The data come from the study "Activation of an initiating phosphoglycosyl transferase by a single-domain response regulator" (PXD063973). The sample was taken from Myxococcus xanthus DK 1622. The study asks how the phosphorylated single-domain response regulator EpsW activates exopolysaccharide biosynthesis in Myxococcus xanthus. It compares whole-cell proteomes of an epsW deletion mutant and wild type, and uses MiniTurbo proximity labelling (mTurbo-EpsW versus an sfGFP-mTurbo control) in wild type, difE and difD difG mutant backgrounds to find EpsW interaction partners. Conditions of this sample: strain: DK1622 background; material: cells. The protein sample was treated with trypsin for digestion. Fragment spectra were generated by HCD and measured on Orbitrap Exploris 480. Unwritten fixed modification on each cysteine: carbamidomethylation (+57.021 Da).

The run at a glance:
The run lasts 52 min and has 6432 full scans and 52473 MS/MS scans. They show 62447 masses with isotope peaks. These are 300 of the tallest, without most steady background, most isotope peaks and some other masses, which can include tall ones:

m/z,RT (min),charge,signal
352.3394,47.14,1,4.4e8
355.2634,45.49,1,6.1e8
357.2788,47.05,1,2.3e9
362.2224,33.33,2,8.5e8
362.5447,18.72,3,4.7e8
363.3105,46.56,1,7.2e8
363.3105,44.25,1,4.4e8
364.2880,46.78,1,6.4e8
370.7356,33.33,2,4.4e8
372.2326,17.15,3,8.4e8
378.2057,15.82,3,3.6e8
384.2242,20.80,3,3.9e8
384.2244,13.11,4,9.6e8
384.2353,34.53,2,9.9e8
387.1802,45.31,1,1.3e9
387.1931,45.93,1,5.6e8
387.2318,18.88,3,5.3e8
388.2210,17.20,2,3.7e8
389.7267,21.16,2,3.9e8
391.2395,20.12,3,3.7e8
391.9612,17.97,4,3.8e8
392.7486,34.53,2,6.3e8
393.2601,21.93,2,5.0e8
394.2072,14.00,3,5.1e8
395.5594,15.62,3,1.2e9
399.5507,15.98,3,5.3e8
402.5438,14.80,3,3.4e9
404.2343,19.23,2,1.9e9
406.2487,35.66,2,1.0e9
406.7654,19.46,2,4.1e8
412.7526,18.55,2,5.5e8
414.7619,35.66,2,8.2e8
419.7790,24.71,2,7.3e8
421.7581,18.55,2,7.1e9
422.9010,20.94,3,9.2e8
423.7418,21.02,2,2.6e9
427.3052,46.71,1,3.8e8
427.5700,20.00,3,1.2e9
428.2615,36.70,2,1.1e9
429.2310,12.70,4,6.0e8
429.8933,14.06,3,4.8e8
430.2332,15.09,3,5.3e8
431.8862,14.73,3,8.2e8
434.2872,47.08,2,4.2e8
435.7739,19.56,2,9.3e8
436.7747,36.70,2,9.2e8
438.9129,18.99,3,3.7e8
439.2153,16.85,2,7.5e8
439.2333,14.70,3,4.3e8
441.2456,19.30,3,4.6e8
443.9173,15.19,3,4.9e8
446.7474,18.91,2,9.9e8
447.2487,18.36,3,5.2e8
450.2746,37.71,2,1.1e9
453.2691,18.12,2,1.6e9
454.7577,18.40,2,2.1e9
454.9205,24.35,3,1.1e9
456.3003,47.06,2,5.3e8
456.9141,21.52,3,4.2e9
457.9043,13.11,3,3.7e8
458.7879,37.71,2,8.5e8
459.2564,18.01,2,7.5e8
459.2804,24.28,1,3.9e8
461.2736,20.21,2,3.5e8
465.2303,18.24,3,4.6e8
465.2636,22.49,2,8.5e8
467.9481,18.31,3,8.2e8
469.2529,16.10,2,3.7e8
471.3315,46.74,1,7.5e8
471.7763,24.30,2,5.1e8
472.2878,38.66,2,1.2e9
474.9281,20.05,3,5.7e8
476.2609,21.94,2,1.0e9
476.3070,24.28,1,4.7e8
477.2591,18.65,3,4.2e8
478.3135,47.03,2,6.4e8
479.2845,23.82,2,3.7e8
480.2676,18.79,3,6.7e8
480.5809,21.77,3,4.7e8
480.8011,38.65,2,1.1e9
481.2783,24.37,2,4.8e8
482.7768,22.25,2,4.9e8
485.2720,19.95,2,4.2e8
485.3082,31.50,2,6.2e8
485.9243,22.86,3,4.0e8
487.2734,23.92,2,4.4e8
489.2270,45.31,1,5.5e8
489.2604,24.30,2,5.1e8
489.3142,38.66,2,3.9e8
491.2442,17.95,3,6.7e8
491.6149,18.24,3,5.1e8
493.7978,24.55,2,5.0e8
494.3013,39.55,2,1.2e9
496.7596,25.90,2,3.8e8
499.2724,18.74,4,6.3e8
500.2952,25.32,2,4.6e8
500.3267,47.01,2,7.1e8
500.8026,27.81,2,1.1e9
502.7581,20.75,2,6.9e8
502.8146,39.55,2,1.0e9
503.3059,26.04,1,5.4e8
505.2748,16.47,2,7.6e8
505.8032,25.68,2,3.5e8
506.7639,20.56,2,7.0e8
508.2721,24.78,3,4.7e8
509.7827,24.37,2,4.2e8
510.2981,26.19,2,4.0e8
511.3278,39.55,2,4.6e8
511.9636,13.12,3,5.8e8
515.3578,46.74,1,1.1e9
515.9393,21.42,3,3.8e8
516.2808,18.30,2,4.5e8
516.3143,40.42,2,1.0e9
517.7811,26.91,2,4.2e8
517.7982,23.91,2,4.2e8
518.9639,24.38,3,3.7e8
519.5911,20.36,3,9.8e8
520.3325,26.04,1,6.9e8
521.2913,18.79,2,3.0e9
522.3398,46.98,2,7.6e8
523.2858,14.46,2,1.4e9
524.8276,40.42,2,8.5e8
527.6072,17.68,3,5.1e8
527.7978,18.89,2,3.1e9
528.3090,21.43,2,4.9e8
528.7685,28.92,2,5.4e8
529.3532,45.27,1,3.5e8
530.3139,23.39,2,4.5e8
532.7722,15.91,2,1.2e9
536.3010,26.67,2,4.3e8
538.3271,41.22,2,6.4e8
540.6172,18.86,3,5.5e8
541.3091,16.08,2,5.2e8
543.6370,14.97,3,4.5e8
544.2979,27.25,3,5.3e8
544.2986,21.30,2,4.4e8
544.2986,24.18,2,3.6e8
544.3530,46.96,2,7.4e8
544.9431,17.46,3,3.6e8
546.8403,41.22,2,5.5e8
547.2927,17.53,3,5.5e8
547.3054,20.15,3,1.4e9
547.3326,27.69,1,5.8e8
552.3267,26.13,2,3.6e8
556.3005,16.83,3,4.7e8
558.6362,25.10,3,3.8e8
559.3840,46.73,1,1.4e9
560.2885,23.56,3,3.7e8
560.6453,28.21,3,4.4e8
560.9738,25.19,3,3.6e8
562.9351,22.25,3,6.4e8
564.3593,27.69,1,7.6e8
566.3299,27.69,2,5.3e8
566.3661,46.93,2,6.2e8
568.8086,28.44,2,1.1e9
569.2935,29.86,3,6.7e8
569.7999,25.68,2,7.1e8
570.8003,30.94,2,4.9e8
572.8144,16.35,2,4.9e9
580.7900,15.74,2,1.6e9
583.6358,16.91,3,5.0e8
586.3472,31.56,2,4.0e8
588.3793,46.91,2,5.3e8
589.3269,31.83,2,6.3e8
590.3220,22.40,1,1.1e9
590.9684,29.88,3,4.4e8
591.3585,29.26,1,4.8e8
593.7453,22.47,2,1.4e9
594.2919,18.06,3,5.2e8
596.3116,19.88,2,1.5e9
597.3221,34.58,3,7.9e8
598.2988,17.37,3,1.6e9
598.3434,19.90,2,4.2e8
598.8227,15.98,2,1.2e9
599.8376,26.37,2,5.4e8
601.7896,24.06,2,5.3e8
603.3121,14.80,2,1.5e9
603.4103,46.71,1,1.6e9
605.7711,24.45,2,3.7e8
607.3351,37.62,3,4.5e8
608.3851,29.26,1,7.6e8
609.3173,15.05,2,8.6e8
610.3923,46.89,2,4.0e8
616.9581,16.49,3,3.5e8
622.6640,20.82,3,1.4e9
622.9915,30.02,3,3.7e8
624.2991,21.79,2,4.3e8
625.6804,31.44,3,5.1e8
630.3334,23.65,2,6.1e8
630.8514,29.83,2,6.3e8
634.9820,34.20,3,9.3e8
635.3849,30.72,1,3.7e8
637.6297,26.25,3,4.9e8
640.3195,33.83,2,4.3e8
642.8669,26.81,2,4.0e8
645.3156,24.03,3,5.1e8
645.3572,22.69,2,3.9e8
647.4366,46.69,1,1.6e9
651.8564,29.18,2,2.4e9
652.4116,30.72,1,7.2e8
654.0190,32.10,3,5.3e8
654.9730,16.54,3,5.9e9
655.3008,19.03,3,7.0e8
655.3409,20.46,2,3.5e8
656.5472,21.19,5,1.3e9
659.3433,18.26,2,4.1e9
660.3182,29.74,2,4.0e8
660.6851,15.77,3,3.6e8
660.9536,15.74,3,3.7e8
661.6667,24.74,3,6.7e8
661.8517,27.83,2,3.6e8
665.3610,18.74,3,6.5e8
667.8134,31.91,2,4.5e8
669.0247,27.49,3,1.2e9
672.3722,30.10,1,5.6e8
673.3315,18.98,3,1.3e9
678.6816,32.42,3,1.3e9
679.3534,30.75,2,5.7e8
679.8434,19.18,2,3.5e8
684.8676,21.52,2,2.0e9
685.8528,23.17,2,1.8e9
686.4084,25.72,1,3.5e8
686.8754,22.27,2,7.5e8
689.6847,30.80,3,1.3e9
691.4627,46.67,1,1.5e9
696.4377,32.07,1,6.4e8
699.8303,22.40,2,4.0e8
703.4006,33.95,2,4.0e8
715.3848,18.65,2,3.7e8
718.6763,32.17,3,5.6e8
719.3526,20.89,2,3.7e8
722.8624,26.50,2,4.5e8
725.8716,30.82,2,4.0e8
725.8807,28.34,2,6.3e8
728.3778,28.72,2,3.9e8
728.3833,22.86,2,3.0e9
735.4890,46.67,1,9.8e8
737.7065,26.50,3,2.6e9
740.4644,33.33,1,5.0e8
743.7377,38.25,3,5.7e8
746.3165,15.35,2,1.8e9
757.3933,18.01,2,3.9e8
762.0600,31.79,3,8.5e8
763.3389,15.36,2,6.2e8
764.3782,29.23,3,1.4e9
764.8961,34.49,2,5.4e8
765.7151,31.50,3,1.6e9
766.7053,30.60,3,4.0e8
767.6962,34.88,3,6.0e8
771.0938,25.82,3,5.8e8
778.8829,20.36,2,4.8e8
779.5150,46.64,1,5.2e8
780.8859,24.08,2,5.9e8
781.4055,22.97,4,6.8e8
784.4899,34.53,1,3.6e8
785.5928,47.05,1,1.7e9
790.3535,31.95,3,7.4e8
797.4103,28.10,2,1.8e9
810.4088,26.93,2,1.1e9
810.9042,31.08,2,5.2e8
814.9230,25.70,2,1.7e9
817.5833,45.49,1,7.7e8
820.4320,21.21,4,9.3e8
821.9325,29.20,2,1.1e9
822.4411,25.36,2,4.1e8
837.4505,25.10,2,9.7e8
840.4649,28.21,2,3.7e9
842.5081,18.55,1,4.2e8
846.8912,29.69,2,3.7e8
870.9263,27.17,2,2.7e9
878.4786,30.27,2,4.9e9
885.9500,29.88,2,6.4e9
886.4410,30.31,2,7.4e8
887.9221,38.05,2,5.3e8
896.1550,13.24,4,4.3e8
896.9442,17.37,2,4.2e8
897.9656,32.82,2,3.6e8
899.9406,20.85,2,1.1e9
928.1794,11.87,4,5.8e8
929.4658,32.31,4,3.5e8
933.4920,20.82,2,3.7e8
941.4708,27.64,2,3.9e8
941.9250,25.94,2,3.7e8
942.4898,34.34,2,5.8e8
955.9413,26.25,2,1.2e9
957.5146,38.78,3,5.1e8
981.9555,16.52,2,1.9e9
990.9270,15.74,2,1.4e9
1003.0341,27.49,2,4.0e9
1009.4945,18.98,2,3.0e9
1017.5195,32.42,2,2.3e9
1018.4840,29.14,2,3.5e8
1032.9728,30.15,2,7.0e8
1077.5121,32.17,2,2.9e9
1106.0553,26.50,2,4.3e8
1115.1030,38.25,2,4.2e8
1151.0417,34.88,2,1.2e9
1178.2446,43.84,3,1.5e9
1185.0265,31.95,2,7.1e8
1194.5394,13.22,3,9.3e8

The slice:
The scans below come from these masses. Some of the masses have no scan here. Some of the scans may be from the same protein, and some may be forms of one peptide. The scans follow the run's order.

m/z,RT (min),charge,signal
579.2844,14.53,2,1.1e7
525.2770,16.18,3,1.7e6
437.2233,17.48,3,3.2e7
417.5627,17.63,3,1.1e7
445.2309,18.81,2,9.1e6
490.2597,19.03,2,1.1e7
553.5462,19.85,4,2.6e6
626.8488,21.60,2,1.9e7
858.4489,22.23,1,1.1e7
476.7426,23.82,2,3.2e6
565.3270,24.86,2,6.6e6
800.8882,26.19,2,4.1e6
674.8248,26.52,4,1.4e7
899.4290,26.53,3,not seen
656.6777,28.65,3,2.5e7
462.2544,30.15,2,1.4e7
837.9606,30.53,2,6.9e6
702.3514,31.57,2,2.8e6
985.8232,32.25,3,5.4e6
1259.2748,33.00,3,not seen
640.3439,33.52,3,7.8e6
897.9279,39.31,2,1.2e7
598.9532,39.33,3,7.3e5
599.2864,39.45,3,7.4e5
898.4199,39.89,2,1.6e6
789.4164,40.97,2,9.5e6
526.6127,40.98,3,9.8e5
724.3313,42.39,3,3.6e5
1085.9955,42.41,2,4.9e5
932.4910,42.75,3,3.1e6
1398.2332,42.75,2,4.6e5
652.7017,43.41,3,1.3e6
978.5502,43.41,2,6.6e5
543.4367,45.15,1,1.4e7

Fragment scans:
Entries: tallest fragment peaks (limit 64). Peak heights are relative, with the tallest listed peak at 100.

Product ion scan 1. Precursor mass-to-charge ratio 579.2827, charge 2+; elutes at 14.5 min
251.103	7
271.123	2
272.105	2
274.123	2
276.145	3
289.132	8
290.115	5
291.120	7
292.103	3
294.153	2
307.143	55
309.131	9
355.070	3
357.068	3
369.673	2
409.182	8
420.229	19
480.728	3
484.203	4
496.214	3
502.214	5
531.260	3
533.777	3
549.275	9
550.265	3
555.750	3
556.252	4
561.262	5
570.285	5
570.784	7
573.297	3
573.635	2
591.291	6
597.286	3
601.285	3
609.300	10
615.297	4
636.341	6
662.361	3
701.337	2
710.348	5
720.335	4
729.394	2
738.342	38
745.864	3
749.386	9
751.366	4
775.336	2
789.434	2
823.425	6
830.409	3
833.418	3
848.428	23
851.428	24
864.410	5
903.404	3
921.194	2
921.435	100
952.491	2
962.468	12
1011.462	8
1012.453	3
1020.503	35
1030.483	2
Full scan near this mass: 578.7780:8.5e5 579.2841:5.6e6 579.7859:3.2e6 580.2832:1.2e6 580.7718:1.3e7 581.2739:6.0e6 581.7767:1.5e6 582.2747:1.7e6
Shortlist: {"HVGDSIEICK": "99%"}
From: Fused isobutyryl-CoA mutase (icmF, Q1DA41)
Identified fragments: 274.123 is IC internal; 276.145 is b(3)-H2O; 289.132 is y(2)-H2O; 290.115 is y(2)-NH3; 294.153 is b(3); 307.143 is y(2); 369.673 is b(7)++; 409.182 is b(4); 420.229 is y(3); 496.214 is b(5); 531.260 is y(4)-H2O; 549.275 is y(4); 570.285 is precursor-H2O++; 570.784 is precursor-H2O++ M+1; 591.291 is b(6)-H2O; 609.300 is b(6); 662.361 is y(5); 710.348 is a(7); 720.335 is b(7)-H2O; 738.342 is b(7); 749.386 is y(6); 833.418 is b(8)-H2O; 851.428 is b(8); 864.410 is y(7); 921.435 is y(8); 1011.462 is b(9); 1020.503 is y(9)

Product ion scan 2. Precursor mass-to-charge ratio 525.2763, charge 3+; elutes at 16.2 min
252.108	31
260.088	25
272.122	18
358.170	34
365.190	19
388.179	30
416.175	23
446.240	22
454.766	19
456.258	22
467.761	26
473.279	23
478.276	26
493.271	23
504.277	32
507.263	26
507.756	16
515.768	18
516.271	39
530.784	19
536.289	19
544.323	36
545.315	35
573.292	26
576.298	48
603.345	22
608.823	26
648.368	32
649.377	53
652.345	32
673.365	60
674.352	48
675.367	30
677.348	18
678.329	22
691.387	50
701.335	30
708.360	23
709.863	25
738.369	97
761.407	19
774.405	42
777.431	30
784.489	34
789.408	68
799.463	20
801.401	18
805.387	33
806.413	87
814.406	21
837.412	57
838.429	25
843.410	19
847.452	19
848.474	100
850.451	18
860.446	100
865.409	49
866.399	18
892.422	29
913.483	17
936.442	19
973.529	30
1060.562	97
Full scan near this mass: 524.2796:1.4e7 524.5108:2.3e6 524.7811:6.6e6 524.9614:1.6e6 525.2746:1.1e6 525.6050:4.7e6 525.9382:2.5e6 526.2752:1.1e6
Shortlist: {"VGNSGVSIANVDDAKK": "99%"}
From: Fused isobutyryl-CoA mutase (icmF, Q1DA41)
Identified fragments: 358.170 is b(4); 530.784 is y(10)++; 576.298 is y(5); 608.823 is y(12)++; 652.345 is y(13)++; 675.367 is y(6); 789.408 is y(7); 860.446 is y(8); 973.529 is y(9); 1060.562 is y(10)

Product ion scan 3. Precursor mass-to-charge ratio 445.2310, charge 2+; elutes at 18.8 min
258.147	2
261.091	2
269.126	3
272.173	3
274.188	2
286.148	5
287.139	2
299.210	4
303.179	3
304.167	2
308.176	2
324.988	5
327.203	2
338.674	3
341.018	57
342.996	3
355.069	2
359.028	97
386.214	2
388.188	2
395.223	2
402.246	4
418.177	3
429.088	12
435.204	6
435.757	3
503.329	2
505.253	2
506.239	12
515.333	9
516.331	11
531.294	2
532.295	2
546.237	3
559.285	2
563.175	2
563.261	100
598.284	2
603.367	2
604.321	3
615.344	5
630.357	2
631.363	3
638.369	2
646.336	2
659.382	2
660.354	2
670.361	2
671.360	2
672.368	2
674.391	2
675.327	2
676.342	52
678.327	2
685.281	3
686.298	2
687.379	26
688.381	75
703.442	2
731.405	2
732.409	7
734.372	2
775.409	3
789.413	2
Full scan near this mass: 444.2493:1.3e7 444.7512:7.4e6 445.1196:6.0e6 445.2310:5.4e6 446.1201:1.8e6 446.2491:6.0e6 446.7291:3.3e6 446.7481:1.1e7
Shortlist: {"GGVLGAMER": "99%"}
From: Fused isobutyryl-CoA mutase (icmF, Q1DA41)
Identified fragments: 286.148 is y(2)-H2O; 287.139 is y(2)-NH3; 299.210 is a(4); 304.167 is y(2); 327.203 is b(4); 338.674 is y(6)++; 418.177 is y(3)-NH3; 435.204 is y(3); 506.239 is y(4); 546.237 is y(5)-NH3; 563.261 is y(5); 676.342 is y(6); 775.409 is y(7)
Probable second peptide in the scan: SIGDLVQR [z=2] - 303.179 is y(2); 402.246 is y(3); 515.333 is y(4); 630.357 is y(5); 687.379 is y(6)

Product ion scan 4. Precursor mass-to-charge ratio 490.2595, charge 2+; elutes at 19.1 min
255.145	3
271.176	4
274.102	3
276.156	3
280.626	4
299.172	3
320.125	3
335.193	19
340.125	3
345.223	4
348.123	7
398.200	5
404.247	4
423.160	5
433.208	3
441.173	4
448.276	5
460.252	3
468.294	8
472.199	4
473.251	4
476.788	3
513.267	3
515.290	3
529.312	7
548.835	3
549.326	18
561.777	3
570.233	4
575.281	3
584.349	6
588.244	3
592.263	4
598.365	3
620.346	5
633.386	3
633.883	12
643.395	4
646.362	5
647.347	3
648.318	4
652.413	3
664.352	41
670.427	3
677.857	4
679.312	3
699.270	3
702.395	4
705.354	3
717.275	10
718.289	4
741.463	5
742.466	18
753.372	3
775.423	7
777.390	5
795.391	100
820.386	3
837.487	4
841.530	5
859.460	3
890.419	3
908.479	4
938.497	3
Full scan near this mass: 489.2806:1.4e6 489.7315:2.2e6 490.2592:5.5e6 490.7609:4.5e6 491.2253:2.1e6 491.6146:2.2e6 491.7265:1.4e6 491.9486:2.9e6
Shortlist: {"ALMDTISTK": "99%"}
From: Fused isobutyryl-CoA mutase (icmF, Q1DA41)
Identified fragments: 335.193 is y(3); 348.123 is MDT internal; 398.200 is y(7)++; 448.276 is y(4); 549.326 is y(5); 664.352 is y(6); 795.391 is y(7); 908.479 is y(8)
Probable second peptide in the scan: DSHTFEVNSYEELKEK [z=4] - 276.156 is y(2); 340.125 is b(3); 404.247 is y(3); 441.173 is b(4); 588.244 is b(5); 775.423 is y(6)

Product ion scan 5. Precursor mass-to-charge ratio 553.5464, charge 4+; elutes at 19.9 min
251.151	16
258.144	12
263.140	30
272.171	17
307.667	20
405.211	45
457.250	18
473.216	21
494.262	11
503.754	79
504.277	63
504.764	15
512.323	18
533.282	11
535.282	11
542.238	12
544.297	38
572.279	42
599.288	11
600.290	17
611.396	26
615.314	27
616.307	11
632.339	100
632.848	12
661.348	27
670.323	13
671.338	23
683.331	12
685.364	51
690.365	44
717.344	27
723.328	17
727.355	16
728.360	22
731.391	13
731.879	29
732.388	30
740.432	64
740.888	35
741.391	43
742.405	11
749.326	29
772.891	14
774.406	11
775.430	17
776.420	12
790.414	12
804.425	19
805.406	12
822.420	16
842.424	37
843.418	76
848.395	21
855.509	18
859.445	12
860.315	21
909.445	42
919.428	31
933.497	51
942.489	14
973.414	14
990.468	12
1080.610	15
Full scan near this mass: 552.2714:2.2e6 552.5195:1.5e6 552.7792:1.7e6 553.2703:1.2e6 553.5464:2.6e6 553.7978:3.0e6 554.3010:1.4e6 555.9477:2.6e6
Shortlist: {"RLEIVEPKDPSDTVQVTER": "99%"}
From: Fused isobutyryl-CoA mutase (icmF, Q1DA41)
Identified fragments: 307.667 is y(5)-H2O++; 405.211 is y(3); 494.262 is b(13)+++; 504.277 is y(4); 512.323 is b(4); 611.396 is b(5); 615.314 is y(5)-NH3; 632.339 is y(5); 632.848 is b(11)++; 690.365 is b(12)++; 731.879 is b(13)-H2O++; 740.432 is b(6); 740.888 is b(13)++; 741.391 is b(13)++ M+1; 1080.610 is b(9)

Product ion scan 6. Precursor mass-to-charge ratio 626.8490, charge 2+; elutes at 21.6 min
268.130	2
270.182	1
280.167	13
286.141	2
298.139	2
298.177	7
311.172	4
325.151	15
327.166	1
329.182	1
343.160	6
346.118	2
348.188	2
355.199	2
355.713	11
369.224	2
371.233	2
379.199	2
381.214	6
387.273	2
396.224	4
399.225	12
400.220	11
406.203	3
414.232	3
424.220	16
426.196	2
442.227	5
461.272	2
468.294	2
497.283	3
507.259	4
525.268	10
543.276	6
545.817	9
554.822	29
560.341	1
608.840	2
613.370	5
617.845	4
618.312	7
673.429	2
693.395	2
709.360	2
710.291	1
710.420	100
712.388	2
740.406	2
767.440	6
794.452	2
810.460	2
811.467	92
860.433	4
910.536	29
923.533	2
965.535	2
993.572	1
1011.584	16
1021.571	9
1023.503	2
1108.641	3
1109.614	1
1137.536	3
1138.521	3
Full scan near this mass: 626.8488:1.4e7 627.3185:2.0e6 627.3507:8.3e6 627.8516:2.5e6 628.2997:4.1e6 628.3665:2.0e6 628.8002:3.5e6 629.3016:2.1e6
Shortlist: {"GSPTVTPPEVIR": "99%"}
From: Fused isobutyryl-CoA mutase (icmF, Q1DA41)
Identified fragments: 268.130 is SPT-H2O internal; 280.167 is PTV-H2O internal; 286.141 is SPT internal; 298.177 is PTV internal; 325.151 is b(4)-H2O; 343.160 is b(4); 355.713 is y(6)++; 387.273 is y(3); 399.225 is PTVT internal; 414.232 is a(5); 424.220 is b(5)-H2O; 442.227 is b(5); 525.268 is b(6)-H2O; 543.276 is b(6); 545.817 is y(10)-H2O++; 554.822 is y(10)++; 613.370 is y(5); 617.845 is precursor-H2O++; 693.395 is y(6)-NH3; 710.420 is y(6); 811.467 is y(7); 910.536 is y(8); 993.572 is y(9)-H2O; 1011.584 is y(9); 1108.641 is y(10)

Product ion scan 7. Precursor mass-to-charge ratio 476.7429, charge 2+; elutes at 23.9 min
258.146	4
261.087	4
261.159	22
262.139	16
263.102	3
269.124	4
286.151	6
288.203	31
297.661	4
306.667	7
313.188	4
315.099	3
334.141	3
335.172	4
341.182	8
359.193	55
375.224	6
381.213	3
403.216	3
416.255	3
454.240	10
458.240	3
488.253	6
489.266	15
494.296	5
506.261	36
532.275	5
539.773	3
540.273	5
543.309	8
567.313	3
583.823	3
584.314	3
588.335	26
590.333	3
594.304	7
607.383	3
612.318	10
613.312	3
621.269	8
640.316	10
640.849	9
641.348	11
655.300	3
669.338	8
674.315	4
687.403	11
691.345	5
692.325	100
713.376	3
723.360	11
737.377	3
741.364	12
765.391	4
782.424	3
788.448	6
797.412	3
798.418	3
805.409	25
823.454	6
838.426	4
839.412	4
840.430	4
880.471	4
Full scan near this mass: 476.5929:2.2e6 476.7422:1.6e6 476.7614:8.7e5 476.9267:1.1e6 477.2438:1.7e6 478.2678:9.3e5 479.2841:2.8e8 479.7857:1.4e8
Shortlist: {"FLADFPDK": "99%"}
From: Fused isobutyryl-CoA mutase (icmF, Q1DA41)
Identified fragments: 261.159 is b(2); 262.139 is y(2); 263.102 is DF internal; 334.141 is ADF internal; 341.182 is y(3)-H2O; 359.193 is y(3); 488.253 is y(4)-H2O; 506.261 is y(4); 674.315 is y(6)-H2O; 691.345 is b(6); 692.325 is y(6); 805.409 is y(7)

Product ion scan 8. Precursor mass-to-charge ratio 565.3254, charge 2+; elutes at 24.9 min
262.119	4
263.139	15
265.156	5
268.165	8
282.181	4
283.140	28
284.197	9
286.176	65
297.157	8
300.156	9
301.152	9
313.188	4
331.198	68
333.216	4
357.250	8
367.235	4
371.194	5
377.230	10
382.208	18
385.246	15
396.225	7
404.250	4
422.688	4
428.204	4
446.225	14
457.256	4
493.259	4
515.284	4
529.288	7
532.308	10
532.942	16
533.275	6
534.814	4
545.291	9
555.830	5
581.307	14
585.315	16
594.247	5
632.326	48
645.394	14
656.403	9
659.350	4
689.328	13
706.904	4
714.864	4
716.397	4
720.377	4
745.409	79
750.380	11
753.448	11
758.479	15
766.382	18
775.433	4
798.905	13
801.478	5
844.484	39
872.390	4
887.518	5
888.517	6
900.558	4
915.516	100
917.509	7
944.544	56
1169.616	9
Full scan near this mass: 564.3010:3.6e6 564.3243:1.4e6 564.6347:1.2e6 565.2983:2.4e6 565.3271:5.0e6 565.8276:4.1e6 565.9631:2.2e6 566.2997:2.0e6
Shortlist: {"TLAVLSVDPSK": "99%"}
From: Fused isobutyryl-CoA mutase (icmF, Q1DA41)
Identified fragments: 268.165 is b(3)-H2O; 284.197 is LAV internal; 286.176 is b(3); 313.188 is y(3)-H2O; 331.198 is y(3); 357.250 is a(4); 367.235 is b(4)-H2O; 385.246 is b(4); 446.225 is y(4); 545.291 is y(5); 632.326 is y(6); 745.409 is y(7); 844.484 is y(8); 915.516 is y(9)
Probable second peptide in the scan: AIGELIQASVK [z=2] - 333.216 is y(3); 371.194 is b(4); 404.250 is y(4); 532.308 is y(5); 645.394 is y(6); 758.479 is y(7); 887.518 is y(8); 944.544 is y(9)

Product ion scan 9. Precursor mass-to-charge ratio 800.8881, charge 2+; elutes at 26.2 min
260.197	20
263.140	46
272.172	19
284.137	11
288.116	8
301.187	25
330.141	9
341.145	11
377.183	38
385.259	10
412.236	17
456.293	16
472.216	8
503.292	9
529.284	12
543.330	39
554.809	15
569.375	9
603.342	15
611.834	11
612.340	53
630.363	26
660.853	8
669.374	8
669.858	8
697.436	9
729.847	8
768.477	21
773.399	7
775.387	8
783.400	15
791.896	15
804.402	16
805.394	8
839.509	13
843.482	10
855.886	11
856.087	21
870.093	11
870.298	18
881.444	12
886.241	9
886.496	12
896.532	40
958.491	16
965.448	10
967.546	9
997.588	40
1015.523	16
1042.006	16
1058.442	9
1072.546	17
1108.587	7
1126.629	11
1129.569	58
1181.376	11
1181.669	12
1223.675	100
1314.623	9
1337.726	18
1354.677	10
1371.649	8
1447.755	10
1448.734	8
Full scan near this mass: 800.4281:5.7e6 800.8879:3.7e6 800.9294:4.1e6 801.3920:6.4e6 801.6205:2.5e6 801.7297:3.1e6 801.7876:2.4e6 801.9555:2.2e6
Shortlist: {"VM[Oxidation]GDIQQYFIDQK": "60%", "none of these": "40%"}
From: Fused isobutyryl-CoA mutase (icmF, Q1DA41), if the peptide is right
Identified fragments: 503.292 is y(4); 791.896 is precursor-H2O++; 1354.677 is y(11)

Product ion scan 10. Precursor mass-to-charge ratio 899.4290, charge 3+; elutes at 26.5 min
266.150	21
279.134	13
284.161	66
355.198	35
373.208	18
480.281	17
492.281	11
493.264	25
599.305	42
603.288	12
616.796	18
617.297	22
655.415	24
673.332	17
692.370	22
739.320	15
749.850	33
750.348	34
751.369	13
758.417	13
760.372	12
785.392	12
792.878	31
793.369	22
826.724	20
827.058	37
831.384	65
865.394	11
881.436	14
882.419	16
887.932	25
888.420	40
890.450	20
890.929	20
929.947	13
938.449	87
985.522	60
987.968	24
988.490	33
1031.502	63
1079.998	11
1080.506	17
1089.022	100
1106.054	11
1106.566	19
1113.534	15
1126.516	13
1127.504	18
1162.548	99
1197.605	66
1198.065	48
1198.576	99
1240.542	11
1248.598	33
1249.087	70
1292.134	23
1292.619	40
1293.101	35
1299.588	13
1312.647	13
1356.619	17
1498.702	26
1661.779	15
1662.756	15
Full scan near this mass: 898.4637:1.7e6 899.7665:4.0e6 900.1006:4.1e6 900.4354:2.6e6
Shortlist: {"LSTAFDSVTLYGEDPDHRPDIYGK": "99%"}
From: Fused isobutyryl-CoA mutase (icmF, Q1DA41)
Identified fragments: 284.161 is b(3)-H2O; 355.198 is b(4)-H2O; 373.208 is b(4); 480.281 is y(4); 493.264 is y(8)++; 599.305 is y(10)++; 617.297 is b(6)-H2O; 692.370 is y(6); 749.850 is y(13)++; 750.348 is y(13)++ M+1; 831.384 is y(14)++; 887.932 is y(15)++; 929.947 is y(16)-NH3++; 938.449 is y(16)++; 985.522 is y(8); 1031.502 is y(18)++; 1079.998 is y(19)-H2O++; 1080.506 is y(19)-NH3++; 1089.022 is y(19)++; 1162.548 is y(20)++; 1197.605 is y(10); 1198.065 is y(21)++; 1198.576 is y(21)++ M+1; 1248.598 is y(22)++; 1312.647 is y(11); 1498.702 is y(13); 1661.779 is y(14)

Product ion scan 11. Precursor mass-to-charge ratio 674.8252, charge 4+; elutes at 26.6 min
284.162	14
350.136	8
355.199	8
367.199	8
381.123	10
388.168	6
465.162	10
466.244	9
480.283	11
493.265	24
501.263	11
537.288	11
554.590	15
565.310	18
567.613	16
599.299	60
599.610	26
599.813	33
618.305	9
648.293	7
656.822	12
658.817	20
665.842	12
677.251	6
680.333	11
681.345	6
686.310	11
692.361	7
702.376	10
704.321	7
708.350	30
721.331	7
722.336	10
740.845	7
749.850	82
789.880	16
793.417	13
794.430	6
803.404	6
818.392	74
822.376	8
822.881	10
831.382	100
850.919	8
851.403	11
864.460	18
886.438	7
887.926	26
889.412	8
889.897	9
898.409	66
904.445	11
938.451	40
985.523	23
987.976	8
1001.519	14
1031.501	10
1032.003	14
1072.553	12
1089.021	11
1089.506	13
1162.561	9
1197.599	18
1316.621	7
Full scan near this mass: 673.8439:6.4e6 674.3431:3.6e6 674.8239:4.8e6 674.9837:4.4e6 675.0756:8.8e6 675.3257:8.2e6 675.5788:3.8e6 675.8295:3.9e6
The same neutral mass as scan 10, in a different charge state and at about the same time. Shared peaks include scan 10's y(10)++, y(13)++, y(14)++, y(15)++, y(16)++, y(18)++, y(19)++ and y(20)++.
Shortlist: {"LSTAFDSVTLYGEDPDHRPDIYGK": "99%"}
From: Fused isobutyryl-CoA mutase (icmF, Q1DA41)
Identified fragments: 284.162 is b(3)-H2O; 350.136 is FDS internal; 355.199 is b(4)-H2O; 367.199 is y(3); 465.162 is YGED internal; 480.283 is y(4); 493.265 is y(8)++; 554.590 is y(14)+++; 599.299 is y(10)++; 656.822 is y(11)++; 692.361 is y(6); 704.321 is b(7)-H2O; 721.331 is y(12)++; 722.336 is b(7); 740.845 is y(13)-H2O++; 749.850 is y(13)++; 803.404 is b(8)-H2O; 822.376 is y(14)-H2O++; 822.881 is y(14)-NH3++; 831.382 is y(14)++; 887.926 is y(15)++; 904.445 is b(9)-H2O; 938.451 is y(16)++; 985.523 is y(8); 987.976 is y(17)++; 1031.501 is y(18)++; 1032.003 is y(18)++ M+1; 1089.021 is y(19)++; 1162.561 is y(20)++; 1197.599 is y(10)
Probable second peptide in the scan: GGICGYVDAEHALDVGYAR [z=3] - 388.168 is b(4); 466.244 is y(4); 565.310 is y(5); 680.333 is y(6); 793.417 is y(7); 864.460 is y(8); 1001.519 is y(9); 1316.621 is y(12)

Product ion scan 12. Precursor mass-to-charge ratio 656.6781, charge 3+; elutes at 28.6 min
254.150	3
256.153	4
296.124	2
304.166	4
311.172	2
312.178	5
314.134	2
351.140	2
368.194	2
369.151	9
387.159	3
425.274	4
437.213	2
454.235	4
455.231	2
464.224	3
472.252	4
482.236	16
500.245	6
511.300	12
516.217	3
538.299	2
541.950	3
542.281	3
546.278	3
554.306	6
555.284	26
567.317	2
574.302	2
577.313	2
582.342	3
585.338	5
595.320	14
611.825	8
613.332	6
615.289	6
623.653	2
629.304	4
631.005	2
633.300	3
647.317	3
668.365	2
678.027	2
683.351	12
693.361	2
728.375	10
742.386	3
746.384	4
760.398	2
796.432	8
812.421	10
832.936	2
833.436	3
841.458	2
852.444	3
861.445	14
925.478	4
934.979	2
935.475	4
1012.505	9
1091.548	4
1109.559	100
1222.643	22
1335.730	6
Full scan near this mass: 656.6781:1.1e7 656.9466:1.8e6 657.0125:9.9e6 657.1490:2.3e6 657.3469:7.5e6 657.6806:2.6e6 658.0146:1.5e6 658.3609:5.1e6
Shortlist: {"VFGGGGGTILPSEIEELHR": "99%"}
From: Fused isobutyryl-CoA mutase (icmF, Q1DA41)
Identified fragments: 296.124 is PSE-H2O internal; 304.166 is b(3); 312.178 is y(2); 314.134 is PSE internal; 425.274 is TILP internal; 454.235 is y(7)-H2O++; 546.278 is y(9)-H2O++; 554.306 is y(4); 555.284 is y(9)++; 611.825 is y(10)++; 615.289 is b(8)-H2O; 623.653 is y(18)+++; 633.300 is b(8); 668.365 is y(11)++; 683.351 is y(5); 728.375 is b(9)-H2O; 746.384 is b(9); 796.432 is y(6); 832.936 is y(16)++; 833.436 is y(16)++ M+1; 841.458 is b(10)-H2O; 852.444 is y(17)-H2O++; 861.445 is y(17)++; 925.478 is y(7); 934.979 is y(18)++; 935.475 is y(18)++ M+1; 1012.505 is y(8); 1091.548 is y(9)-H2O; 1109.559 is y(9); 1222.643 is y(10); 1335.730 is y(11)

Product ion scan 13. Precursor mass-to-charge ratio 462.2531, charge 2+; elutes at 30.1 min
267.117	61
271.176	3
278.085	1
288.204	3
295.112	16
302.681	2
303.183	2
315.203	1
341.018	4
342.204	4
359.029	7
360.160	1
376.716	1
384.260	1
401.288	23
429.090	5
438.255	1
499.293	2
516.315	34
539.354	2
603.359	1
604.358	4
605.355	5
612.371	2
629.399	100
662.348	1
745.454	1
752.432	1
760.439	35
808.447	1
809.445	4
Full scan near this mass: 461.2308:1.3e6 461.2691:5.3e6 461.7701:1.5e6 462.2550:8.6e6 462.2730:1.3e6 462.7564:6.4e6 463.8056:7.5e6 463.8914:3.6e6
Shortlist: {"YMIDLLR": "99%"}
From: Fused isobutyryl-CoA mutase (icmF, Q1DA41)
Identified fragments: 267.117 is a(2); 271.176 is y(2)-NH3; 288.204 is y(2); 295.112 is b(2); 315.203 is y(5)++; 342.204 is IDL internal; 360.160 is MID internal; 384.260 is y(3)-NH3; 401.288 is y(3); 499.293 is y(4)-NH3; 516.315 is y(4); 612.371 is y(5)-NH3; 629.399 is y(5); 760.439 is y(6)

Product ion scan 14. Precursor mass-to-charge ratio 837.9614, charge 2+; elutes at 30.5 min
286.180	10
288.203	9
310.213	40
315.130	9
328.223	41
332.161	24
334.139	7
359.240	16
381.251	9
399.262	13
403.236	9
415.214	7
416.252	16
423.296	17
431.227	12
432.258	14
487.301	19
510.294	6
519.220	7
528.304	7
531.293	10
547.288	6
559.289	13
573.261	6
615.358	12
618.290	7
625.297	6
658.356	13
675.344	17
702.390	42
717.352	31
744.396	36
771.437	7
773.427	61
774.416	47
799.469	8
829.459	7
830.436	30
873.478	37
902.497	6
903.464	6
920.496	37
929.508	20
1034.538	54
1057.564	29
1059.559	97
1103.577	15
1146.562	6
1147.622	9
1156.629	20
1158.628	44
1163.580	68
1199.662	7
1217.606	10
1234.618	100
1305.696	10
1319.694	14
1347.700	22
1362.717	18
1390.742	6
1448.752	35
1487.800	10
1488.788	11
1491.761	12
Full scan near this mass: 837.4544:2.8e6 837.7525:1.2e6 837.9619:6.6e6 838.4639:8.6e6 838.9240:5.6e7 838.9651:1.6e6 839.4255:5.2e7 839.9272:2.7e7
Shortlist: {"LITIAENFASQGAALR": "99%"}
From: Fused isobutyryl-CoA mutase (icmF, Q1DA41)
Identified fragments: 288.203 is y(2); 310.213 is b(3)-H2O; 315.130 is AEN internal; 328.223 is b(3); 359.240 is y(3); 399.262 is ITIA internal; 423.296 is b(4)-H2O; 487.301 is y(5); 615.358 is y(6); 702.390 is y(7); 773.427 is y(8); 902.497 is b(8); 903.464 is y(9)-NH3; 920.496 is y(9); 1034.538 is y(10); 1146.562 is y(11)-NH3; 1163.580 is y(11); 1234.618 is y(12); 1347.700 is y(13); 1448.752 is y(14)

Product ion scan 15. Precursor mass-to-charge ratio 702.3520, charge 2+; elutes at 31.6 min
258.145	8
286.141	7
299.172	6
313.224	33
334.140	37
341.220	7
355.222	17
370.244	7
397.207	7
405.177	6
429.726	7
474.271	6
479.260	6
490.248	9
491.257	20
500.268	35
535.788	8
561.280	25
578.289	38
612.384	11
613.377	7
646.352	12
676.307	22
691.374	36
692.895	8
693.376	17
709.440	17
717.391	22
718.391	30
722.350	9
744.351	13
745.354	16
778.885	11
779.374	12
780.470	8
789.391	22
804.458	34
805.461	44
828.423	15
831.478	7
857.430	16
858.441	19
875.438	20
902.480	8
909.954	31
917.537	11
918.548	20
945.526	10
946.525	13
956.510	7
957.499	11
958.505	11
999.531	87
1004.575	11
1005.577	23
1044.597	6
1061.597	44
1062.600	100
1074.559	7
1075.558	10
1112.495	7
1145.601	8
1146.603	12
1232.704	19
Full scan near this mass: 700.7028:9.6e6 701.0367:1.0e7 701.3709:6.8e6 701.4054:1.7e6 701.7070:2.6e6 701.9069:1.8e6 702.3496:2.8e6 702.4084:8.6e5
Shortlist: {"ADFAPLLDAPSMR": "99%"}
From: Fused isobutyryl-CoA mutase (icmF, Q1DA41)
Identified fragments: 334.140 is b(3); 397.207 is LDAP internal; 405.177 is b(4); 490.248 is y(4); 491.257 is y(9)-H2O++; 500.268 is y(9)++; 535.788 is y(10)++; 561.280 is y(5); 676.307 is y(6); 789.391 is y(7); 902.480 is y(8); 999.531 is y(9)

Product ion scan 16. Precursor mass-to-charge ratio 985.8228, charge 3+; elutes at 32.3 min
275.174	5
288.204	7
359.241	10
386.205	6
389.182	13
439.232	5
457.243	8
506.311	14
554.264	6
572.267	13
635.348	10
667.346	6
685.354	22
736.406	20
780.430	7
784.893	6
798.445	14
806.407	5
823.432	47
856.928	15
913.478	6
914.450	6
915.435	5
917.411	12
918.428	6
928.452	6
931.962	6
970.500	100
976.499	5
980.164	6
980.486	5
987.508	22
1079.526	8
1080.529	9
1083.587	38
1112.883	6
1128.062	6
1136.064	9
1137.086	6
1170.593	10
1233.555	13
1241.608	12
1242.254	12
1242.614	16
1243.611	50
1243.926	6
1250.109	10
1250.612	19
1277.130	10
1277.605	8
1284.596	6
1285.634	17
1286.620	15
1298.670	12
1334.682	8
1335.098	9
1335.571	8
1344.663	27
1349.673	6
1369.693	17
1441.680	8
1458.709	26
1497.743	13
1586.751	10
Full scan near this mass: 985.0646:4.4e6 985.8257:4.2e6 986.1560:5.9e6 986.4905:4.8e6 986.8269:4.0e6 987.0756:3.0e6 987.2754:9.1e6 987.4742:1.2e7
Shortlist: {"GTVQADILKEDQAQNTCIFSTEFALR": "99%"}
From: Fused isobutyryl-CoA mutase (icmF, Q1DA41)
Identified fragments: 288.204 is y(2); 359.241 is y(3); 386.205 is b(4); 439.232 is b(5)-H2O; 457.243 is b(5); 506.311 is y(4); 554.264 is b(6)-H2O; 572.267 is b(6); 635.348 is y(5); 667.346 is b(7)-H2O; 685.354 is b(7); 736.406 is y(6); 780.430 is b(8)-H2O; 784.893 is y(13)-H2O++; 798.445 is b(8); 806.407 is b(15)++; 823.432 is y(7); 856.928 is b(16)++; 970.500 is y(8); 980.164 is precursor-NH3+++; 1079.526 is y(18)++; 1083.587 is y(9); 1136.064 is y(19)++; 1170.593 is b(11); 1241.608 is y(21)-NH3++; 1243.611 is y(10); 1250.109 is y(21)++; 1250.612 is y(21)++ M+1; 1277.130 is y(22)-NH3++; 1285.634 is y(22)++; 1298.670 is b(12); 1344.663 is y(11); 1349.673 is y(23)++; 1369.693 is b(13); 1441.680 is y(12)-NH3; 1458.709 is y(12); 1497.743 is b(14); 1586.751 is y(13)

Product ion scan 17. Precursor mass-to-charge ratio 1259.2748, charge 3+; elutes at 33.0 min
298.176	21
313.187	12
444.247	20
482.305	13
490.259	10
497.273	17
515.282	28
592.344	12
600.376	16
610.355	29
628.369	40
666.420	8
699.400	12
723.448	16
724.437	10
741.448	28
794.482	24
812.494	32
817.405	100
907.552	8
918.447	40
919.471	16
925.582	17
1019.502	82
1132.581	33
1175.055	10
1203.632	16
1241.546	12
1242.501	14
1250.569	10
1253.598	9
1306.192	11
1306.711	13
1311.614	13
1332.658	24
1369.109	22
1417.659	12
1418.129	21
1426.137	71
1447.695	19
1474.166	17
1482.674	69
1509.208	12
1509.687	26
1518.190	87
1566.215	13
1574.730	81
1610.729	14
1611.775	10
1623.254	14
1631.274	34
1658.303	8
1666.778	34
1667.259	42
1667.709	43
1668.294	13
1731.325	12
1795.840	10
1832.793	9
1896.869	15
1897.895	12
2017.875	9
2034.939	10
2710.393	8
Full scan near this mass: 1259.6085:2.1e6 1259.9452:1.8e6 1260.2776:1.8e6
Shortlist: {"TTLQALLALNDNCNSLHTNAYDEAITTPTEESVR": "99%"}
From: Fused isobutyryl-CoA mutase (icmF, Q1DA41)
Identified fragments: 298.176 is b(3)-H2O; 313.187 is LQA internal; 444.247 is b(4); 490.259 is y(4); 497.273 is b(5)-H2O; 515.282 is b(5); 600.376 is a(6); 610.355 is b(6)-H2O; 628.369 is b(6); 723.448 is b(7)-H2O; 724.437 is b(7)-NH3; 741.448 is b(7); 794.482 is b(8)-H2O; 812.494 is b(8); 817.405 is y(7); 907.552 is b(9)-H2O; 918.447 is y(8); 925.582 is b(9); 1019.502 is y(9); 1132.581 is y(10); 1203.632 is y(11); 1253.598 is precursor-NH3+++; 1311.614 is y(23)++; 1332.658 is y(12); 1369.109 is y(24)++; 1426.137 is y(25)++; 1447.695 is y(13); 1474.166 is y(26)-NH3++; 1482.674 is y(26)++; 1509.208 is y(27)-H2O++; 1509.687 is y(27)-NH3++; 1518.190 is y(27)++; 1566.215 is y(28)-NH3++; 1574.730 is y(28)++; 1610.729 is y(14); 1611.775 is b(15)-H2O; 1631.274 is y(29)++; 1658.303 is y(30)-NH3++; 1666.778 is y(30)++; 1795.840 is y(16); 1896.869 is y(17)

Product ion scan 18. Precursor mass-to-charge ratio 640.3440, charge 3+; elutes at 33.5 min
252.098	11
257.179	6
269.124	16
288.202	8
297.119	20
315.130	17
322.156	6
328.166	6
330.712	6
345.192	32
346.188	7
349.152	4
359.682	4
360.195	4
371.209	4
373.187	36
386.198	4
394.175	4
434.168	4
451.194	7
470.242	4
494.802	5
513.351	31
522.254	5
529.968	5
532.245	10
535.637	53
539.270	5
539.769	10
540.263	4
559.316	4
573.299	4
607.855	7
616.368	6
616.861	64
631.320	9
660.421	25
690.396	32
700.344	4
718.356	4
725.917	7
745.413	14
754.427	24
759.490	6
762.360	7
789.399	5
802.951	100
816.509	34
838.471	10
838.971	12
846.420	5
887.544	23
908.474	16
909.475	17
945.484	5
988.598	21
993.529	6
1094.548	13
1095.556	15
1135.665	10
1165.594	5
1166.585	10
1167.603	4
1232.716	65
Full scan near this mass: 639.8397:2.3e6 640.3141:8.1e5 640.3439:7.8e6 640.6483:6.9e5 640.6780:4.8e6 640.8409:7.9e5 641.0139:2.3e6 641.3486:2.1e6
Shortlist: {"ENAPGAFPFTAGVFPLKR": "99%"}
From: Fused isobutyryl-CoA mutase (icmF, Q1DA41)
Identified fragments: 257.179 is y(4)++; 297.119 is b(3)-H2O; 315.130 is b(3); 330.712 is y(5)++; 373.187 is PGAF internal; 394.175 is b(4)-H2O; 451.194 is b(5)-H2O; 470.242 is PGAFP internal; 494.802 is y(9)++; 513.351 is y(4); 535.637 is y(15)+++; 559.316 is y(16)+++; 573.299 is PFTAGV internal; 607.855 is y(11)-H2O++; 616.861 is y(11)++; 660.421 is y(5); 690.396 is y(12)++; 725.917 is y(13)++; 745.413 is y(14)-H2O++; 754.427 is y(14)++; 759.490 is y(6); 802.951 is y(15)++; 816.509 is y(7); 838.471 is y(16)++; 838.971 is y(16)++ M+1; 887.544 is y(8); 988.598 is y(9); 1135.665 is y(10); 1232.716 is y(11)
Probable second peptide in the scan: IAWYEVLAGEK [z=2] - 371.209 is b(3); 616.368 is y(6); 908.474 is y(8); 1094.548 is y(9); 1165.594 is y(10)

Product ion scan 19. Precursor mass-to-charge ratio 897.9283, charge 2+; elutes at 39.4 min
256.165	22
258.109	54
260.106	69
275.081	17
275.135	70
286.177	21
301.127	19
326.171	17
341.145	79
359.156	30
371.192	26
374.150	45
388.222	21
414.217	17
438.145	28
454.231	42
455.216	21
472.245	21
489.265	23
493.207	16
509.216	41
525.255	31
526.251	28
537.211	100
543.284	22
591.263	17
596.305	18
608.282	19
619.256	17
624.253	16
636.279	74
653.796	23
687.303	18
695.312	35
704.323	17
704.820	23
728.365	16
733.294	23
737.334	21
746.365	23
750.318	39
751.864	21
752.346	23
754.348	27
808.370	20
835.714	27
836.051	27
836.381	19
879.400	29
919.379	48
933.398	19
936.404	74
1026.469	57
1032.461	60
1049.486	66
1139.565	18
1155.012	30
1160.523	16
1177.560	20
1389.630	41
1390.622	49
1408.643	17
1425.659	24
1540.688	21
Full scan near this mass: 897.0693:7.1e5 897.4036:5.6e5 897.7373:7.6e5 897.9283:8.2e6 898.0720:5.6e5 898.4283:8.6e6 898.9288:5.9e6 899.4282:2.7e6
Shortlist: {"AALDNGNIFAALMDACK": "90%"}
From: Fused isobutyryl-CoA mutase (icmF, Q1DA41)
Identified fragments: 256.165 is b(3); 371.192 is b(4); 493.207 is y(4); 624.253 is y(5); 704.323 is y(13)-NH3++; 704.820 is y(13)-NH3++ M+1; 737.334 is y(6); 752.346 is b(8)-NH3; 808.370 is y(7); 879.400 is y(8); 1026.469 is y(9); 1139.565 is y(10)
Probable second peptide in the scan: VCNYVNWIQQTIAAN [z=2] - 260.106 is b(2); 275.135 is y(3); 374.150 is b(3); 489.265 is y(5); 537.211 is b(4); 636.279 is b(5); 750.318 is b(6); 936.404 is b(7); 1049.486 is b(8)

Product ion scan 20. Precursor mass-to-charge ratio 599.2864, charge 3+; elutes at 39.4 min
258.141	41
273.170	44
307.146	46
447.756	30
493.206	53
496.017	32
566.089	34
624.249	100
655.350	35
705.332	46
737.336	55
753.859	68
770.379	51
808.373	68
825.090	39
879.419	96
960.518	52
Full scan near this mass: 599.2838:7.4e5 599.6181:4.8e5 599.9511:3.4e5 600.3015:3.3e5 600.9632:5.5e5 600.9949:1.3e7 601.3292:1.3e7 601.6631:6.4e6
Compared with scan 19, the neutral mass is about 1.00 Da heavier. Recurring here: scan 19's y(4), y(5), y(6), y(7) and y(8).
Shortlist: {"AALDN[Deamidated]GNIFAALMDACK": "70%", "AALDNGN[Deamidated]IFAALMDACK": "15%", "none of these": "15%"}
From: Fused isobutyryl-CoA mutase (icmF, Q1DA41)
Identified fragments, assuming the first: 307.146 is y(2); 493.206 is y(4); 624.249 is y(5); 737.336 is y(6); 770.379 is b(8); 808.373 is y(7); 879.419 is y(8)

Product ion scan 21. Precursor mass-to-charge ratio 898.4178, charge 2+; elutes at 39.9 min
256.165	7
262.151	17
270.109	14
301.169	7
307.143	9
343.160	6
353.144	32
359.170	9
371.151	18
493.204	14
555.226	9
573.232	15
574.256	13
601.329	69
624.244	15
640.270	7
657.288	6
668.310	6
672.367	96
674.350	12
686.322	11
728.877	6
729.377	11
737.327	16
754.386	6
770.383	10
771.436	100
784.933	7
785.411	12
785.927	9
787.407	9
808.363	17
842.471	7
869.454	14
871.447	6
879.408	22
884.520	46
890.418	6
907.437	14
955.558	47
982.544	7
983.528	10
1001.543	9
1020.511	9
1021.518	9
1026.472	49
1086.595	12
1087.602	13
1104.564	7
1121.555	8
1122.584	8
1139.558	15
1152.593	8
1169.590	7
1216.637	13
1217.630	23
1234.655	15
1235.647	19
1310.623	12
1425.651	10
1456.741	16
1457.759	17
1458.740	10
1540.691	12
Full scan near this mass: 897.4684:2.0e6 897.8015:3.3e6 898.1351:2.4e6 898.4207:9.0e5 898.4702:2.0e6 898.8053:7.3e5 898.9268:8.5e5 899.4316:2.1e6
Against scan 19, the neutral mass is about 0.98 Da heavier. The peaks in common include scan 19's b(3), y(4), y(5), y(6), y(7), y(8), y(9) and y(10).
Shortlist: {"AALDN[Deamidated]GNIFAALMDACK": "98%"}
From: Fused isobutyryl-CoA mutase (icmF, Q1DA41)
Identified fragments: 256.165 is b(3); 307.143 is y(2); 493.204 is y(4); 624.244 is y(5); 657.288 is b(7); 737.327 is y(6); 808.363 is y(7); 879.408 is y(8); 1026.472 is y(9); 1121.555 is y(10)-H2O; 1139.558 is y(10); 1310.623 is y(12); 1425.651 is y(13); 1540.691 is y(14)

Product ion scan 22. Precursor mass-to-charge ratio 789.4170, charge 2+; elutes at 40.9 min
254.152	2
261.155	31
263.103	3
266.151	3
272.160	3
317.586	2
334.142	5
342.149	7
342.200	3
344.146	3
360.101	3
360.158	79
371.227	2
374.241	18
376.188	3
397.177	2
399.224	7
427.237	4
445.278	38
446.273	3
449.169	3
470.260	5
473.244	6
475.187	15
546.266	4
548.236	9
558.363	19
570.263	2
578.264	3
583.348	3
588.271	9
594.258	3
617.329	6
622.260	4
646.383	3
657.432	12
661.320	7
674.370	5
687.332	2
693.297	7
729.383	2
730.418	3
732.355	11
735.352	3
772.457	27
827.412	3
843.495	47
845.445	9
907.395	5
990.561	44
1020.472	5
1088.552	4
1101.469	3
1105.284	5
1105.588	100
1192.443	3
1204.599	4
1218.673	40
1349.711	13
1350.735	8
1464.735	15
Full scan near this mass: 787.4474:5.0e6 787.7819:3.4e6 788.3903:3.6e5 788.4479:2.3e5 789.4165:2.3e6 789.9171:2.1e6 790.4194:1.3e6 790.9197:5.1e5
Shortlist: {"IDMLDFADVIAINK": "99%"}
From: Fused isobutyryl-CoA mutase (icmF, Q1DA41)
Identified fragments: 261.155 is y(2); 263.103 is DF internal; 334.142 is DFA internal; 342.149 is b(3)-H2O; 360.158 is b(3); 374.241 is y(3); 376.188 is LDF internal; 399.224 is ADVI internal; 445.278 is y(4); 449.169 is DFAD internal; 473.244 is b(4); 475.187 is DMLD internal; 558.363 is y(5); 570.263 is b(5)-H2O; 588.271 is b(5); 657.432 is y(6); 772.457 is y(7); 843.495 is y(8); 990.561 is y(9); 1020.472 is b(9); 1088.552 is y(10)-NH3; 1105.588 is y(10); 1204.599 is b(11); 1218.673 is y(11); 1349.711 is y(12); 1464.735 is y(13)

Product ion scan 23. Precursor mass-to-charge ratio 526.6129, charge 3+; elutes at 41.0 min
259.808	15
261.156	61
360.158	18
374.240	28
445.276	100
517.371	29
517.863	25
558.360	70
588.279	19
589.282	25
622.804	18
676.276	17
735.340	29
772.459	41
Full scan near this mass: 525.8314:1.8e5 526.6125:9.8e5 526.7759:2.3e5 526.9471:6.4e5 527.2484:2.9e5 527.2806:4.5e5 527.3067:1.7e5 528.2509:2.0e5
Same neutral mass as scan 22, at another charge and at about the same time. Recurring here: that scan's b(3), b(5), y(2), y(3), y(4), y(5) and y(7).
Shortlist: {"IDMLDFADVIAINK": "99%"}
From: Fused isobutyryl-CoA mutase (icmF, Q1DA41)
Identified fragments: 261.156 is y(2); 360.158 is b(3); 374.240 is y(3); 445.276 is y(4); 558.360 is y(5); 588.279 is b(5); 735.340 is b(6); 772.459 is y(7)

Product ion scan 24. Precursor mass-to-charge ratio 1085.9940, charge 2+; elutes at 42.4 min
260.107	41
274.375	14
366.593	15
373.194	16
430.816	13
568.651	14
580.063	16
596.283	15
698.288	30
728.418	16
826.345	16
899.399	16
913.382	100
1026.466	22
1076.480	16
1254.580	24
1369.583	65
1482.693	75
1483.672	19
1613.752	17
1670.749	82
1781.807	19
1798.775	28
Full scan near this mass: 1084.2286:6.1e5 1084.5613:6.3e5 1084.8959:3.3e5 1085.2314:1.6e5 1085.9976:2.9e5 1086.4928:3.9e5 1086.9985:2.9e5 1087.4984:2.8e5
Shortlist: {"AMGLQGMIDDLISQCDFEK": "99%"}
From: Fused isobutyryl-CoA mutase (icmF, Q1DA41)
Identified fragments: 260.107 is b(3); 373.194 is b(4); 698.288 is y(5); 826.345 is y(6); 913.382 is y(7); 1026.466 is y(8); 1254.580 is y(10); 1482.693 is y(12); 1613.752 is y(13); 1670.749 is y(14); 1781.807 is y(15)-NH3

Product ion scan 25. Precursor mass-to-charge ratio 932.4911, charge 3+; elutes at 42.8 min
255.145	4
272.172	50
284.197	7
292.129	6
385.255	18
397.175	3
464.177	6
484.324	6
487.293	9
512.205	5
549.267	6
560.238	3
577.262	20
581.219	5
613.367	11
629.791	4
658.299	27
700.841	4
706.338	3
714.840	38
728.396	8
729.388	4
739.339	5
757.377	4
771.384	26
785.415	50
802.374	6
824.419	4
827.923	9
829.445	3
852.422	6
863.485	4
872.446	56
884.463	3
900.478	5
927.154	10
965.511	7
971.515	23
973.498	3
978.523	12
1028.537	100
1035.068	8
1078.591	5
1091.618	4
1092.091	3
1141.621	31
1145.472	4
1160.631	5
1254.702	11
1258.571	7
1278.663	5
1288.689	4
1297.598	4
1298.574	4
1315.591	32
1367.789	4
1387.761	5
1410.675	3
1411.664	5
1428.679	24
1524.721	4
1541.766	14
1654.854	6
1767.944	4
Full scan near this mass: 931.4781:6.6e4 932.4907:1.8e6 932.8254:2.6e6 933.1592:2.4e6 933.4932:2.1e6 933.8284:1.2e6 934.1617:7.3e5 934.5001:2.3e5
Shortlist: {"YQGDLPQGNDGLGLLLLGVSGDEVLPR": "99%"}
From: Fused isobutyryl-CoA mutase (icmF, Q1DA41)
Identified fragments: 255.145 is y(2)-NH3; 272.172 is y(2); 284.197 is LGL internal; 292.129 is b(2); 385.255 is y(3); 464.177 is b(4); 484.324 is y(4); 549.267 is a(5); 560.238 is b(5)-NH3; 577.262 is b(5); 613.367 is y(5); 728.396 is y(6); 785.415 is y(7); 802.374 is b(7); 872.446 is y(8); 971.515 is y(9); 1028.537 is y(10); 1141.621 is y(11); 1254.702 is y(12); 1258.571 is b(12); 1298.574 is b(13)-NH3; 1315.591 is b(13); 1367.789 is y(13); 1410.675 is b(14)-H2O; 1428.679 is b(14); 1524.721 is b(15)-NH3; 1541.766 is b(15); 1654.854 is b(16)

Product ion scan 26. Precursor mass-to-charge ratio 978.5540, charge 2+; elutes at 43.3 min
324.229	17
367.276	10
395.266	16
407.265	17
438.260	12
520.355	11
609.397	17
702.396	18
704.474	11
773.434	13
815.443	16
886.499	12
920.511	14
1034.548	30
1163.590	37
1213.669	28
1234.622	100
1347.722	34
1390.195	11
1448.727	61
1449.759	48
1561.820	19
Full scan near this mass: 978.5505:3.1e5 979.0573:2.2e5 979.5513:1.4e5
Compared with scan 14, the neutral mass is about 281.19 Da heavier. Recurring here: scan 14's y(7), y(8), y(9), y(10), y(11), y(12), y(13) and y(14). Shifted by that mass: scan 14's b(3) to 609.397 (b(6) here).
Shortlist: {"IAPLITIAENFASQGAALR": "99%"}
From: Fused isobutyryl-CoA mutase (icmF, Q1DA41)
Identified fragments: 324.229 is PLI internal; 367.276 is a(4); 395.266 is b(4); 609.397 is b(6); 702.396 is y(7); 704.474 is b(7)-H2O; 773.434 is y(8); 886.499 is y(17)++; 920.511 is y(9); 1034.548 is y(10); 1163.590 is y(11); 1234.622 is y(12); 1347.722 is y(13); 1448.727 is y(14); 1561.820 is y(15)

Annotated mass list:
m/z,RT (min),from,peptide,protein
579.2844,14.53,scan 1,HVGDSIEICK,icmF
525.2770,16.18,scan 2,VGNSGVSIANVDDAKK,icmF
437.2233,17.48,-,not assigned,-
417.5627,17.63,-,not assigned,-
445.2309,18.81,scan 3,GGVLGAMER,icmF
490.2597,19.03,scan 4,ALMDTISTK,icmF
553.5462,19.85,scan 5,RLEIVEPKDPSDTVQVTER,icmF
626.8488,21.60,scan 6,GSPTVTPPEVIR,icmF
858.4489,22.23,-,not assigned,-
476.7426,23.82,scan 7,FLADFPDK,icmF
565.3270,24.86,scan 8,TLAVLSVDPSK,icmF
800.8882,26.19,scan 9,VM[Oxidation]GDIQQYFIDQK (uncertain),"icmF, if the peptide is right"
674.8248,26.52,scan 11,LSTAFDSVTLYGEDPDHRPDIYGK,icmF
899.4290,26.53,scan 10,LSTAFDSVTLYGEDPDHRPDIYGK,icmF
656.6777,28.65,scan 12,VFGGGGGTILPSEIEELHR,icmF
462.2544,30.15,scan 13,YMIDLLR,icmF
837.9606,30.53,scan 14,LITIAENFASQGAALR,icmF
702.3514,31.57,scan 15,ADFAPLLDAPSMR,icmF
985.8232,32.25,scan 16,GTVQADILKEDQAQNTCIFSTEFALR,icmF
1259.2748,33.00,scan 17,TTLQALLALNDNCNSLHTNAYDEAITTPTEESVR,icmF
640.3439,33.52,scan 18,ENAPGAFPFTAGVFPLKR,icmF
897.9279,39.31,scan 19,AALDNGNIFAALMDACK,icmF
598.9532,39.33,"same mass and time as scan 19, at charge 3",AALDNGNIFAALMDACK,icmF
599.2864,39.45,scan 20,AALDN[Deamidated]GNIFAALMDACK (uncertain),icmF
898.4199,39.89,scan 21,AALDN[Deamidated]GNIFAALMDACK,icmF
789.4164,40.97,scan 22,IDMLDFADVIAINK,icmF
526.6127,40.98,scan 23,IDMLDFADVIAINK,icmF
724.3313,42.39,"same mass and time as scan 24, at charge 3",AMGLQGMIDDLISQCDFEK,icmF
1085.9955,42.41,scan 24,AMGLQGMIDDLISQCDFEK,icmF
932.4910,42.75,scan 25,YQGDLPQGNDGLGLLLLGVSGDEVLPR,icmF
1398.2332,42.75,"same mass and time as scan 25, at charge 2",YQGDLPQGNDGLGLLLLGVSGDEVLPR,icmF
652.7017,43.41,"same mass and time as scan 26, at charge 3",IAPLITIAENFASQGAALR,icmF
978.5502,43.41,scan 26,IAPLITIAENFASQGAALR,icmF
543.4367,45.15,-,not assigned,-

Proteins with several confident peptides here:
- Scans 1, 2, 3, 4, 5, 6, 7, 8, 10, 11, 12, 13, 14, 15, 16, 17, 18, 19, 20, 21, 22, 23, 24, 25 and 26: 21 peptides of Fused isobutyryl-CoA mutase (icmF, Q1DA41). These scans cover residues 88-94, 102-120, 134-152, 155-167, 172-190, 227-245, 284-293, 338-351, 403-411, 483-501, 590-607, 641-680, 749-775, 791-816, 945-978, 1028-1036, 1072-1083 and 1117-1133 of its 1155 residues. Scan 9 may belong here too.